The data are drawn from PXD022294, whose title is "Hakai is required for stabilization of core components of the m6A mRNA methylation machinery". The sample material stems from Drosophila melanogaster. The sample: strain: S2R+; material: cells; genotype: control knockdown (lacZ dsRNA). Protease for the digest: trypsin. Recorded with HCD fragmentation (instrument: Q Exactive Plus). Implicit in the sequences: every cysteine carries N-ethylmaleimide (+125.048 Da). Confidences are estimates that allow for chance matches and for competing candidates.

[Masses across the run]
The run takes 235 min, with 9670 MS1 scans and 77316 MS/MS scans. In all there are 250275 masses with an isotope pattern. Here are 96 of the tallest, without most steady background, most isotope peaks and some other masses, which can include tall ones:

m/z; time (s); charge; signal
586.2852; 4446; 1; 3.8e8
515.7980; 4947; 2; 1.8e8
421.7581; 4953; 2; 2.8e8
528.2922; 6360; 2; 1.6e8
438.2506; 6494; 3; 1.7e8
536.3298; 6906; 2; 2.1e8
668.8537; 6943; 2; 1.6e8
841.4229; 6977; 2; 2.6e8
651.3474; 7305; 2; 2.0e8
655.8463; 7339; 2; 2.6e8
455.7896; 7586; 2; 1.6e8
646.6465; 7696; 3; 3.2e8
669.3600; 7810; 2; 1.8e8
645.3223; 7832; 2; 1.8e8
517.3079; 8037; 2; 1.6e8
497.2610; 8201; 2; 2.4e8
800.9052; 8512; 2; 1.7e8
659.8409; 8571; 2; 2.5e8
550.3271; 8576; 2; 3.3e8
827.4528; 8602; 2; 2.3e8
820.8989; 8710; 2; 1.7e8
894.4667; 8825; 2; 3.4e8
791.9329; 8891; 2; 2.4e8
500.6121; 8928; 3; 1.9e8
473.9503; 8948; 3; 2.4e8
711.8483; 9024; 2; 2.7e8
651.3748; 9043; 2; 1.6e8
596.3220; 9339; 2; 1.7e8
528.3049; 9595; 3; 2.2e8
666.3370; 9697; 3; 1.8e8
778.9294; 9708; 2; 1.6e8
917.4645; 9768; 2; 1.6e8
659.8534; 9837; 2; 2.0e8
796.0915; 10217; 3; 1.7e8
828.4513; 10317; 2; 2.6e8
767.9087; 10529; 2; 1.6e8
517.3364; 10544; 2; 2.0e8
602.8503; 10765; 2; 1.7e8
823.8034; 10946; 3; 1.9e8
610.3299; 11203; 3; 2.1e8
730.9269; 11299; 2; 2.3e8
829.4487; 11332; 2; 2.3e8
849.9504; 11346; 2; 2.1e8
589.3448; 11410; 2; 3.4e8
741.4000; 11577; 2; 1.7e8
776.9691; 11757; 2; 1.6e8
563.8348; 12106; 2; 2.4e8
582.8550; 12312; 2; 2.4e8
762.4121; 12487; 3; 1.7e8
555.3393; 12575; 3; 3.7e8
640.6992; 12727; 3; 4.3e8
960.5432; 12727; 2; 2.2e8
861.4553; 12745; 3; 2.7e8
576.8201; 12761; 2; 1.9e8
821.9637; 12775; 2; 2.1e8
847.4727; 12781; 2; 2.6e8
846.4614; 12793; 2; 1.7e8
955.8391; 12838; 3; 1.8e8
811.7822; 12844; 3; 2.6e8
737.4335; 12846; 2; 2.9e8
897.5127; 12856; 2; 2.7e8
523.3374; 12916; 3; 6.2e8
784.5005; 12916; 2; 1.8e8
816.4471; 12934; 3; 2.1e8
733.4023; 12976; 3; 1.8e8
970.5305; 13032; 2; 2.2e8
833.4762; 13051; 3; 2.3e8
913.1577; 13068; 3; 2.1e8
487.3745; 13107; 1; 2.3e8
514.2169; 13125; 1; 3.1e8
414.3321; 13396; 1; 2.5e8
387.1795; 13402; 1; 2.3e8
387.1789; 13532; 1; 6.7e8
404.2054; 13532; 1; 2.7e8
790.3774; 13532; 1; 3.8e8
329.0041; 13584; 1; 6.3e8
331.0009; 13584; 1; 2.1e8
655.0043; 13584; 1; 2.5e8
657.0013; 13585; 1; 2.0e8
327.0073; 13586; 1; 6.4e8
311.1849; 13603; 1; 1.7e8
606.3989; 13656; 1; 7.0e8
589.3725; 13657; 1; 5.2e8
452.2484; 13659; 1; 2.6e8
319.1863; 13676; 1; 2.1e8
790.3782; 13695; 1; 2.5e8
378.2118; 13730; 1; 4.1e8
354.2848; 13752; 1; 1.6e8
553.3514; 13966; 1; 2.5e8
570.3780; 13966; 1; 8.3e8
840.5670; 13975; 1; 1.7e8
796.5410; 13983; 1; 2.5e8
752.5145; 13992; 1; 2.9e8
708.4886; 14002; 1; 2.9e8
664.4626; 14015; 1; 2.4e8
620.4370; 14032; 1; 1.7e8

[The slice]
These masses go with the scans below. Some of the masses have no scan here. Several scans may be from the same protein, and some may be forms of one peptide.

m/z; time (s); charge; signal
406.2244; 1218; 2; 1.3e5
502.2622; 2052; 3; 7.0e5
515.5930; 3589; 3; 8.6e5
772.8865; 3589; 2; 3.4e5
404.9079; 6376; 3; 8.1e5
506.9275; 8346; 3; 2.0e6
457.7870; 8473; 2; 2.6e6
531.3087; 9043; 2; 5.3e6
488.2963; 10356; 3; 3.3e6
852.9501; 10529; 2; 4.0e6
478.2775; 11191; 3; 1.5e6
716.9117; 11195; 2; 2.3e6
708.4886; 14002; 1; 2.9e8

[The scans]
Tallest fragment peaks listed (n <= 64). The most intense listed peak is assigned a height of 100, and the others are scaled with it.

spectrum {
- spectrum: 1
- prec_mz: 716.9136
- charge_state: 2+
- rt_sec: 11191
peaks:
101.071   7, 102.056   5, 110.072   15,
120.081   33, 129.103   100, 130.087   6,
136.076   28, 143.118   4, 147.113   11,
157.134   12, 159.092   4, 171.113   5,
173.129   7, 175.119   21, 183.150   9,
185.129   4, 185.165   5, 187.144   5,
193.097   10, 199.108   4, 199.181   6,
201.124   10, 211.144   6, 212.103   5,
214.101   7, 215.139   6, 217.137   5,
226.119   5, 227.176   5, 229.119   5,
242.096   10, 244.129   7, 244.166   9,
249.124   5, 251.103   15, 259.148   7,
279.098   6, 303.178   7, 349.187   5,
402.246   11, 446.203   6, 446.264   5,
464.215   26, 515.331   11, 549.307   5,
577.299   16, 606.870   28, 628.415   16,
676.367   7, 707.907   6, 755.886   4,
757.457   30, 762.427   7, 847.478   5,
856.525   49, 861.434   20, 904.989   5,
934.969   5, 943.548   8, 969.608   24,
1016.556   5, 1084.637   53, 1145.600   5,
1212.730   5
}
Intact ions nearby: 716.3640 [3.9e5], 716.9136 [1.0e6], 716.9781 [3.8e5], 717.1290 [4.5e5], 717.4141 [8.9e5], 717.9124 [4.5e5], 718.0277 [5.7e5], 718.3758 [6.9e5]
ID: GYKDIVELLVQR
Estimated confidence: 99%
Protein: Ankyrin repeat-rich membrane spanning, isoform P (Arms, Q9W2I0)
Ions assigned:
101.071,Q immonium
102.056,E immonium
136.076,Y immonium
175.119,y1
193.097,a2
199.181,LL-CO internal
201.124,DI-CO internal
227.176,LL internal
229.119,DI internal
244.129,KD internal
303.178,y2
349.187,b3
402.246,y3
446.203,b4-H2O
464.215,b4
515.331,y4
549.307,a5
577.299,b5
606.870,y10²⁺
628.415,y5
676.367,b6
707.907,precursor-H2O²⁺
757.457,y6
856.525,y7
969.608,y8
1084.637,y9
1212.730,y10

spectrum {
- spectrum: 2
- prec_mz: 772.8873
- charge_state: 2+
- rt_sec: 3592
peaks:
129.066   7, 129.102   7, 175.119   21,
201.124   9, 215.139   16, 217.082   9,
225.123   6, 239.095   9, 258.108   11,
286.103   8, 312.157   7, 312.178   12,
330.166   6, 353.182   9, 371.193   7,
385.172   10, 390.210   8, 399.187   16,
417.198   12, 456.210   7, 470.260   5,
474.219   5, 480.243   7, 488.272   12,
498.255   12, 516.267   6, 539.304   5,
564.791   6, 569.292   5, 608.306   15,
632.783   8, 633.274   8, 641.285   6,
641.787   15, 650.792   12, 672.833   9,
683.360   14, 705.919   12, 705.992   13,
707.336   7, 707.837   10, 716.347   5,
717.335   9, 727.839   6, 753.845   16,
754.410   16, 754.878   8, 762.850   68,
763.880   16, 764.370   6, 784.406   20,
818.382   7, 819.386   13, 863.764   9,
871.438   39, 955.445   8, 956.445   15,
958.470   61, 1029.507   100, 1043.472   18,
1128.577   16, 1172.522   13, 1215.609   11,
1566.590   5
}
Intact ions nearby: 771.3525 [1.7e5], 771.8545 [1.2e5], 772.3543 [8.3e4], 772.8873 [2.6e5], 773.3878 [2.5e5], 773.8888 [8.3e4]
ID: LSESVASSTGSNLHR
Estimated confidence: 99%
Protein: Ankyrin repeat-rich membrane spanning, isoform P (Arms, Q9W2I0)
Ions assigned:
175.119,y1
201.124,b2
217.082,SE internal
312.157,b3-H2O
312.178,y2
330.166,b3
399.187,b4-H2O
417.198,b4
488.272,a5
498.255,b5-H2O
516.267,b5
539.304,y4
564.791,y11²⁺
569.292,b6-H2O
608.306,y12²⁺
672.833,y13²⁺
683.360,y6
707.336,y14-H2O²⁺
707.837,y14-NH3²⁺
716.347,y14²⁺
763.880,precursor-H2O²⁺
764.370,precursor-NH3²⁺
784.406,y7
871.438,y8
958.470,y9
1029.507,y10
1128.577,y11
1215.609,y12
Likely interfering peptide: ELQESHTCVTNR/2 at m/z 771.35, with b3 371.193, y3 390.210, y5 717.335, y6 818.382, y7 955.445

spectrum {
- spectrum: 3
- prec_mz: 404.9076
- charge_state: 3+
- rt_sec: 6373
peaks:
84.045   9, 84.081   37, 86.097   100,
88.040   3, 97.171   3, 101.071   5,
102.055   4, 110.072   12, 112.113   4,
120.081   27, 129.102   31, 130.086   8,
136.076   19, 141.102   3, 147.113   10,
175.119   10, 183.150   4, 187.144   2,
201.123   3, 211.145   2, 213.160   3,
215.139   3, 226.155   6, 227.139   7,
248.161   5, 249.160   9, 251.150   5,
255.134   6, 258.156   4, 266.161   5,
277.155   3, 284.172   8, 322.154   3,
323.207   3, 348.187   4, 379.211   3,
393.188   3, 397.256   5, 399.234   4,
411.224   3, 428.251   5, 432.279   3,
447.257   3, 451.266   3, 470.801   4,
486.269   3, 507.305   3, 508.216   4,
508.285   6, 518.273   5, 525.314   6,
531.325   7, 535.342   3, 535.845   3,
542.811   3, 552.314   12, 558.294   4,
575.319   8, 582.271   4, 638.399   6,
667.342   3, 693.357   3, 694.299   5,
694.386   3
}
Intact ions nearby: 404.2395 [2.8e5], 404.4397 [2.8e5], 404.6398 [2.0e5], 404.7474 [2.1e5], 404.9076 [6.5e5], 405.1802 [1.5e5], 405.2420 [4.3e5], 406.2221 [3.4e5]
ID: KLDAFLQLHK
Estimated confidence: 99%
Protein: Ankyrin repeat-rich membrane spanning, isoform P (Arms, Q9W2I0)
Ions assigned:
84.045,Q-NH3 immonium
84.081,K-NH3 immonium
86.097,L/I immonium
88.040,D immonium
101.071,Q immonium
110.072,H immonium
120.081,F immonium
129.102,y1-H2O
130.086,y1-NH3
147.113,y1
251.150,LH internal
266.161,y2-H2O
284.172,y2
379.211,QLH internal
397.256,y3
399.234,precursor-NH3³⁺
411.224,b4-NH3
428.251,b4
486.269,y8²⁺
507.305,y4-H2O
508.285,y4-NH3
525.314,y4
542.811,y9²⁺
558.294,b5-NH3
575.319,b5
638.399,y5

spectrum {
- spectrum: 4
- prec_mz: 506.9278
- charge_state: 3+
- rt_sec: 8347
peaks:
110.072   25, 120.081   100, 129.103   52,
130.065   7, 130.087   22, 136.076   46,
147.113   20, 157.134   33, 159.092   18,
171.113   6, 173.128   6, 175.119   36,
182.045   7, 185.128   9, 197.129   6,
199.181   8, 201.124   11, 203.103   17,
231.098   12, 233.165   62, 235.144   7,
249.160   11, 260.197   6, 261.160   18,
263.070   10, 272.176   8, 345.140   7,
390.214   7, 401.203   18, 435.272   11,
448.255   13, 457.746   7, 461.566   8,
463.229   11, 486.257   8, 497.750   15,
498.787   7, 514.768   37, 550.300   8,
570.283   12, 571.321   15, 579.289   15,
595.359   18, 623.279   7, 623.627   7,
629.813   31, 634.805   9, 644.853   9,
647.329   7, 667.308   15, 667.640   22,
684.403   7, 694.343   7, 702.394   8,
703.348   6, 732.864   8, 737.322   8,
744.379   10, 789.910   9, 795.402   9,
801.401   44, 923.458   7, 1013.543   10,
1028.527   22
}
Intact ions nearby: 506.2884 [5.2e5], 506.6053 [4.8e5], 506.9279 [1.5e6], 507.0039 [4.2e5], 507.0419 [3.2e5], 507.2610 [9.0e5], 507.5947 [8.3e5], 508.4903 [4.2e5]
ID: LFTEGGIGGHDFLR
Estimated confidence: 99%
Protein: Ankyrin repeat-rich membrane spanning, isoform P (Arms, Q9W2I0)
Ions assigned:
110.072,H immonium
120.081,F immonium
171.113,GI internal
175.119,y1
203.103,TE-CO internal
231.098,TE internal
233.165,a2
261.160,b2
345.140,TEGG internal
401.203,y7²⁺
435.272,y3
457.746,y8²⁺
486.257,y9²⁺
514.768,y10²⁺
550.300,y4
570.283,y11-H2O²⁺
579.289,y11²⁺
629.813,y12²⁺
694.343,y13-H2O²⁺
703.348,y13²⁺
744.379,y6
801.401,y7
1028.527,y10

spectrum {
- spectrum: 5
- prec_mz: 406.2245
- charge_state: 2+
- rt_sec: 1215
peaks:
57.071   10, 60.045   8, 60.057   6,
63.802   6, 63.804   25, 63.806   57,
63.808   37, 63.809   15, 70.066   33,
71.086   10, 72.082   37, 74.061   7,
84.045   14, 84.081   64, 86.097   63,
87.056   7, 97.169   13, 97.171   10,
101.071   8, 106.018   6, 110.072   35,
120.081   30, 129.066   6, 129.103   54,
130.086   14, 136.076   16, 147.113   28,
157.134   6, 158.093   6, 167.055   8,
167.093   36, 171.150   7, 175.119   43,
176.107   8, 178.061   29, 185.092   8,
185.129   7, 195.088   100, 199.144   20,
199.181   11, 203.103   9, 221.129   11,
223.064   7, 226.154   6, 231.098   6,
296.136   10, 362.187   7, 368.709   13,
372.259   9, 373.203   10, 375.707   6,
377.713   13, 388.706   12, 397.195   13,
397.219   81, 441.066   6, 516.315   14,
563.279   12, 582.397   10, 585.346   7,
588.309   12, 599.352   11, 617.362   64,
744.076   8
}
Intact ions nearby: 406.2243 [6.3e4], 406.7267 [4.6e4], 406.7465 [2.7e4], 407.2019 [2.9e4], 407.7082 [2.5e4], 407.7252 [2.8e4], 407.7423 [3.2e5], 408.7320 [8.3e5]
ID: GHTELVR
Estimated confidence: 45%
Protein: Ankyrin repeat-rich membrane spanning, isoform P (Arms, Q9W2I0), if the peptide is right
Ions assigned:
72.082,V immonium
74.061,T immonium
84.045,E-H2O immonium
86.097,L/I immonium
110.072,H immonium
158.093,y1-NH3
167.093,a2
175.119,y1
195.088,b2
203.103,TE-CO internal
231.098,TE internal
296.136,b3
368.709,y6-H2O²⁺
377.713,y6²⁺
397.219,precursor-H2O²⁺
516.315,y4
599.352,y5-H2O
617.362,y5

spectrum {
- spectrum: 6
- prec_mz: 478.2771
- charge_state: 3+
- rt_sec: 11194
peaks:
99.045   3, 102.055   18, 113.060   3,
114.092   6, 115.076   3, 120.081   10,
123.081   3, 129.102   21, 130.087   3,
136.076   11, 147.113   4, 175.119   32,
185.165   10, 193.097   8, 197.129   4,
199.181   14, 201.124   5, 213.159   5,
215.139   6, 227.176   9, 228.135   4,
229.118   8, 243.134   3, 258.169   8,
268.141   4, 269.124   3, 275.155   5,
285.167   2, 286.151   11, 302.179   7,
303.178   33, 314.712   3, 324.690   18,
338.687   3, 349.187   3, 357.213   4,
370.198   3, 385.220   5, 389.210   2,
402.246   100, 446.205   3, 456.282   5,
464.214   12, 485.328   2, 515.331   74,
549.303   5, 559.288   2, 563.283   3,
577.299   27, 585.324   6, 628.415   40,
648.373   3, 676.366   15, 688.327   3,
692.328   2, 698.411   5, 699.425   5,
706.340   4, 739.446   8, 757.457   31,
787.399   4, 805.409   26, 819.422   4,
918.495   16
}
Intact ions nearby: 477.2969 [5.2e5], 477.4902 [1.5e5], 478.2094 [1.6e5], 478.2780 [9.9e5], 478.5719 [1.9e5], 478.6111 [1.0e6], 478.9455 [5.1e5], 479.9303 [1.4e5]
Same neutral mass as scan 1, at another charge and at about the same time. Recurring here: scan 1's b5, b6, y1, y2, y3, y4, y5 and y6.
ID: GYKDIVELLVQR
Estimated confidence: 99%
Protein: Ankyrin repeat-rich membrane spanning, isoform P (Arms, Q9W2I0)
Ions assigned:
102.055,E immonium
136.076,Y immonium
175.119,y1
185.165,IV-CO internal
193.097,a2
199.181,LL-CO internal
201.124,DI-CO internal
213.159,IV internal
215.139,EL-CO internal
227.176,LL internal
228.135,VQ internal
229.118,DI internal
243.134,EL internal
258.169,y4²⁺
285.167,y2-H2O
286.151,y2-NH3
303.178,y2
314.712,y5²⁺
338.687,b6²⁺
349.187,b3
357.213,KDI internal
385.220,y3-NH3
402.246,y3
446.205,b4-H2O
456.282,KDIV internal
464.214,b4
515.331,y4
549.303,a5
559.288,b5-H2O
577.299,b5
628.415,y5
648.373,a6
676.366,b6
739.446,y6-H2O
757.457,y6
787.399,b7-H2O
805.409,b7
918.495,b8

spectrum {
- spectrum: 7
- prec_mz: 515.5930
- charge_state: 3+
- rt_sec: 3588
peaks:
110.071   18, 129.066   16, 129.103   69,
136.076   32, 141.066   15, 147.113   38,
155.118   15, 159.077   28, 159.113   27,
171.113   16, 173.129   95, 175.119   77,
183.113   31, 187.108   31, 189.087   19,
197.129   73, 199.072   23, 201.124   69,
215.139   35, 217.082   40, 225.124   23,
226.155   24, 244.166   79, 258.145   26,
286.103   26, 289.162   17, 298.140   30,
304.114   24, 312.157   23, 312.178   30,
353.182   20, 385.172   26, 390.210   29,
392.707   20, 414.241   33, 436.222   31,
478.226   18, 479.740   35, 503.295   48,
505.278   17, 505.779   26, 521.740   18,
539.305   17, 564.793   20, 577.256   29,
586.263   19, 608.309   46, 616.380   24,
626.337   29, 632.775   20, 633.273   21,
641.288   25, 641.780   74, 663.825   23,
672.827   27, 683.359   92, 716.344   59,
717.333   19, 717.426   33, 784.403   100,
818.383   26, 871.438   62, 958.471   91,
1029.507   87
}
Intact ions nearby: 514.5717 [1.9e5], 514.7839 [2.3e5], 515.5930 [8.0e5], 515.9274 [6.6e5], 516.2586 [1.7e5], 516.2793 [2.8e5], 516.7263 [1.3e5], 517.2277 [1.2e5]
The same neutral mass as scan 2, in a different charge state and at about the same time. Recurring here: that scan's y7, y8, y9, y10, y11²⁺, y12²⁺, y13²⁺ and y14²⁺.
ID: LSESVASSTGSNLHR
Estimated confidence: 99%
Protein: Ankyrin repeat-rich membrane spanning, isoform P (Arms, Q9W2I0)
Ions assigned:
110.071,H immonium
141.066,AS-H2O internal
159.077,AS internal
159.113,SV-CO internal
171.113,VA internal
173.129,a2
175.119,y1
183.113,b2-H2O
187.108,SV internal
189.087,ST internal
199.072,SE-H2O internal
201.124,b2
217.082,SE internal
258.145,SVA internal
286.103,SES-H2O internal
304.114,SES internal
312.157,b3-H2O
312.178,y2
392.707,y7²⁺
436.222,y8²⁺
479.740,y9²⁺
539.305,y4
564.793,y11²⁺
608.309,y12²⁺
626.337,y5
663.825,y13-H2O²⁺
672.827,y13²⁺
683.359,y6
716.344,y14²⁺
784.403,y7
871.438,y8
958.471,y9
1029.507,y10

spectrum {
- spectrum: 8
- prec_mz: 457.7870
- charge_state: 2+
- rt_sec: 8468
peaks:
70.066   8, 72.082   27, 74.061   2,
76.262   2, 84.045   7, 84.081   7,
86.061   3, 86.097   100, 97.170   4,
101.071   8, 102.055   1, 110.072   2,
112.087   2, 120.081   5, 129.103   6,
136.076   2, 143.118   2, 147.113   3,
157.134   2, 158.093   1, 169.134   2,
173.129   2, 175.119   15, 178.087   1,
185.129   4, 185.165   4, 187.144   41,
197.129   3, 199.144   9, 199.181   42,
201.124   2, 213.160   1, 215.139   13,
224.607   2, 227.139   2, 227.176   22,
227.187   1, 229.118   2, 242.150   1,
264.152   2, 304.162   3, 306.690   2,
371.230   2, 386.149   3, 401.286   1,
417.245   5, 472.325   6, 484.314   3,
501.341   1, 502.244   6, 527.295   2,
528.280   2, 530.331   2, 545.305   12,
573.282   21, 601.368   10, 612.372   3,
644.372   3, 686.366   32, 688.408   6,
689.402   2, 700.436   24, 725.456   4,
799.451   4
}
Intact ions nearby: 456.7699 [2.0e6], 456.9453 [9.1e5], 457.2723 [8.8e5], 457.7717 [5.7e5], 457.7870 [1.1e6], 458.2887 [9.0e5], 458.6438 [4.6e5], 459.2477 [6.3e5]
ID: TIVEALLR
Estimated confidence: 99%
Protein: Ankyrin repeat-rich membrane spanning, isoform P (Arms, Q9W2I0)
Ions assigned:
72.082,V immonium
74.061,a1
84.045,E-H2O immonium
86.097,L/I immonium
102.055,E immonium
112.087,R-NH3 immonium
157.134,AL-CO internal
158.093,y1-NH3
175.119,y1
185.129,AL internal
185.165,IV-CO internal
187.144,a2
197.129,b2-H2O
201.124,VE-CO internal
213.160,IV internal
215.139,b2
229.118,VE internal
401.286,y3
472.325,y4
601.368,y5
700.436,y6
Likely interfering peptide: LLIAVCR/2 at m/z 456.77, with b2 227.176, y3 502.244, y4 573.282, y5 686.366, y6 799.451

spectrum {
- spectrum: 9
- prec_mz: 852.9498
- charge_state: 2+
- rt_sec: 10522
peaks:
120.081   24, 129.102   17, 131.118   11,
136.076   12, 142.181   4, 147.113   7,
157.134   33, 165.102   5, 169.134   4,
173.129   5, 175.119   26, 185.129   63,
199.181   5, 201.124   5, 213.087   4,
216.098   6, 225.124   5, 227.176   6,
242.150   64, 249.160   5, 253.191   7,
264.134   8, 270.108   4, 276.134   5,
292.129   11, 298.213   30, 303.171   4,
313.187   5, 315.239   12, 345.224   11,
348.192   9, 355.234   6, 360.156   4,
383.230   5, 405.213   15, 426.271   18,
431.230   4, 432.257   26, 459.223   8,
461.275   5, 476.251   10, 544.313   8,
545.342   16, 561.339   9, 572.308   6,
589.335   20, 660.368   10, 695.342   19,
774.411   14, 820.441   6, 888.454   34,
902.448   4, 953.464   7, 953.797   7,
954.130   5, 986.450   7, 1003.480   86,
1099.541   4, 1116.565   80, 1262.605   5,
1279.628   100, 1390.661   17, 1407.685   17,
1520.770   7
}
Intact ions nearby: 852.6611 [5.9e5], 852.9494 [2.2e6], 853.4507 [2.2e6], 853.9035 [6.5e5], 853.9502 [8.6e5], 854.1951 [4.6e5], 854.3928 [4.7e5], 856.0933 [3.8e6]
ID: ALLQYIDNNDISGLR
Estimated confidence: 99%
Protein: Ankyrin repeat-rich membrane spanning, isoform P (Arms, Q9W2I0)
Ions assigned:
136.076,Y immonium
157.134,a2
173.129,IS-CO internal
175.119,y1
185.129,b2
199.181,LL-CO internal
201.124,IS internal
227.176,LL internal
242.150,LQ internal
264.134,QY-CO internal
292.129,QY internal
298.213,b3
345.224,y3
355.234,LLQ internal
405.213,LQY internal
426.271,b4
432.257,y4
545.342,y5
561.339,a5
572.308,b5-NH3
589.335,b5
660.368,y6
695.342,y12-H2O²⁺
774.411,y7
888.454,y8
986.450,y9-NH3
1003.480,y9
1099.541,y10-NH3
1116.565,y10
1262.605,y11-NH3
1279.628,y11
1390.661,y12-NH3
1407.685,y12
1520.770,y13

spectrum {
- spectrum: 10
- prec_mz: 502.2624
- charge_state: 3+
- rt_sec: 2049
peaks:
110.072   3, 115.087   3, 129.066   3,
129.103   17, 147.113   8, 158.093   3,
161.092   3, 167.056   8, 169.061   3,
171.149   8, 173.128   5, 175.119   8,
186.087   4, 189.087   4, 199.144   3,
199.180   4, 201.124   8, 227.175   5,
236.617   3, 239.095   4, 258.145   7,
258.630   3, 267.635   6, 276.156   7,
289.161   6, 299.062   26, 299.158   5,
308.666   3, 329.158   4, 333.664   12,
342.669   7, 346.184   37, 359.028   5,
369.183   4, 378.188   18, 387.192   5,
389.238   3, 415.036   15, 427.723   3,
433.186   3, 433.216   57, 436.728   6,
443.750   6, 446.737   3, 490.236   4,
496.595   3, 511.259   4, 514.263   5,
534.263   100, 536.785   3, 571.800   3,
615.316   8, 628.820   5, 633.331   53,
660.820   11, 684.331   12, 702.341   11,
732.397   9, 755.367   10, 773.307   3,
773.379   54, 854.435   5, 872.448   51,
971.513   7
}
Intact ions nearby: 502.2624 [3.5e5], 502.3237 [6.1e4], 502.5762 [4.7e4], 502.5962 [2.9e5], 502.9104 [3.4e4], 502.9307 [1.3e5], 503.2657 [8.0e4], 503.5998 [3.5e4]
ID: unassigned

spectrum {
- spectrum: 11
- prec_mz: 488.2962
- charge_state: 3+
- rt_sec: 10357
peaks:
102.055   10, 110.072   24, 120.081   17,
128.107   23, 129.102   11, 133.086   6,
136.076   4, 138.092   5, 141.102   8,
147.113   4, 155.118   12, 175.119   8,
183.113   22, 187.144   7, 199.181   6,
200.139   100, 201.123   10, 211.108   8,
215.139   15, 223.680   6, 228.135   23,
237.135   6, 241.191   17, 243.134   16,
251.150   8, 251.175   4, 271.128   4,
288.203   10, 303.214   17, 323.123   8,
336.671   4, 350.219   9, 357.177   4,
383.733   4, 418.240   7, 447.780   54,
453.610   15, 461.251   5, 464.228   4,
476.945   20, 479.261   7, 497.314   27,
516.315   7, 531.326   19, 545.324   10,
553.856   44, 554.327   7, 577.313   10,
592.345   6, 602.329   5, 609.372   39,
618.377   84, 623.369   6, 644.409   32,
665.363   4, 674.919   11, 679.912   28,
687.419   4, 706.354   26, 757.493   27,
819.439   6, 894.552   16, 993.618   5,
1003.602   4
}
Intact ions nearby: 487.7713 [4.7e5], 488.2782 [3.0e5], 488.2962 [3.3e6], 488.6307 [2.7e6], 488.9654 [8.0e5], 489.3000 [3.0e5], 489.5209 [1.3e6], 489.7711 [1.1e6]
ID: NLEIVHLLLDRK
Estimated confidence: 99%
Protein: Ankyrin repeat-rich membrane spanning, isoform P (Arms, Q9W2I0)
Ions assigned:
102.055,E immonium
110.072,H immonium
129.102,y1-H2O
147.113,y1
200.139,a2
211.108,b2-NH3
215.139,LE-CO internal
228.135,b2
237.135,VH internal
243.134,LE internal
251.150,HL internal
303.214,y2
350.219,IVH internal
357.177,b3
418.240,y3
447.780,y7²⁺
479.261,EIVH internal
497.314,y8²⁺
531.326,y4
553.856,y9²⁺
609.372,y10-H2O²⁺
618.377,y10²⁺
644.409,y5
674.919,y11²⁺
757.493,y6
894.552,y7
993.618,y8

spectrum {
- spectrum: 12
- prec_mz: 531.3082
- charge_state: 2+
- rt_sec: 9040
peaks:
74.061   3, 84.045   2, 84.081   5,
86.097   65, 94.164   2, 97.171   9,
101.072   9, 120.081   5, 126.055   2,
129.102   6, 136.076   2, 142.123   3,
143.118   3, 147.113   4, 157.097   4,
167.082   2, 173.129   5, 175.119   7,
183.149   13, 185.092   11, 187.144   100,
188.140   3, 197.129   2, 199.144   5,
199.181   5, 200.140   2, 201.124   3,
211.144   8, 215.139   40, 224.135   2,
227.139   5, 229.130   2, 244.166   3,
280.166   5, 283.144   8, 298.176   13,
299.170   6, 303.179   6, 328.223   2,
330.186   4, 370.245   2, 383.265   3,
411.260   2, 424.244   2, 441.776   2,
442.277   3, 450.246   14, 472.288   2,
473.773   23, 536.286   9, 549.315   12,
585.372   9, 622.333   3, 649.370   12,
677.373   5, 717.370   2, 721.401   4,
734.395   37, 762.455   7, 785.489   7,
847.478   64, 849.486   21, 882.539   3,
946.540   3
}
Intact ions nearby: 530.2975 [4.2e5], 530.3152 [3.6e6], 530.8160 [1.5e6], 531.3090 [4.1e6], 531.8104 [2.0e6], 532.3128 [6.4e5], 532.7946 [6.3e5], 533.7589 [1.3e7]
ID: TILGQVFGAR
Estimated confidence: 99%
Protein: Ankyrin repeat-rich membrane spanning, isoform P (Arms, Q9W2I0)
Ions assigned:
74.061,a1
84.045,Q-NH3 immonium
86.097,L/I immonium
101.072,Q immonium
120.081,F immonium
175.119,y1
187.144,a2
197.129,b2-H2O
215.139,b2
229.130,y2-NH3
299.170,LGQ internal
303.179,y3
328.223,b3
424.244,y8²⁺
450.246,y4
549.315,y5
677.373,y6
717.370,y7-NH3
734.395,y7
847.478,y8
Likely interfering peptide: LPSIITM(+15.99)LR/2 at m/z 530.32, with b2 211.144, b3 298.176, b4 411.260, y4 536.286, y5 649.370, y6 762.455, y7 849.486, y8 946.540

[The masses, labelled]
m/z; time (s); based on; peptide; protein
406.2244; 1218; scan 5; GHTELVR (only a guess); Arms, if the peptide is right
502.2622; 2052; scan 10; unknown; -
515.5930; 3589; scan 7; LSESVASSTGSNLHR; Arms
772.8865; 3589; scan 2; LSESVASSTGSNLHR; Arms
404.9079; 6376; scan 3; KLDAFLQLHK; Arms
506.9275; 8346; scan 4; LFTEGGIGGHDFLR; Arms
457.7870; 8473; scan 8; TIVEALLR; Arms
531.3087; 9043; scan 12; TILGQVFGAR; Arms
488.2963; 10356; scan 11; NLEIVHLLLDRK; Arms
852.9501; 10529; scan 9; ALLQYIDNNDISGLR; Arms
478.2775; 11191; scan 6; GYKDIVELLVQR; Arms
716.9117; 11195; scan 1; GYKDIVELLVQR; Arms
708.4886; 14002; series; probably a PEG-type polymer or detergent, one of a series 44.026 Da apart in neutral mass; -

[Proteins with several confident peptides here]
- Scans 1, 2, 3, 4, 6, 7, 8, 9, 11 and 12: 8 peptides of Ankyrin repeat-rich membrane spanning, isoform P (Arms, Q9W2I0). These scans cover residues 172-186, 313-324, 512-523, 547-554, 582-591, 987-1000, 1079-1093 and 1212-1221 of its 1642 residues. Scan 5 may belong here too.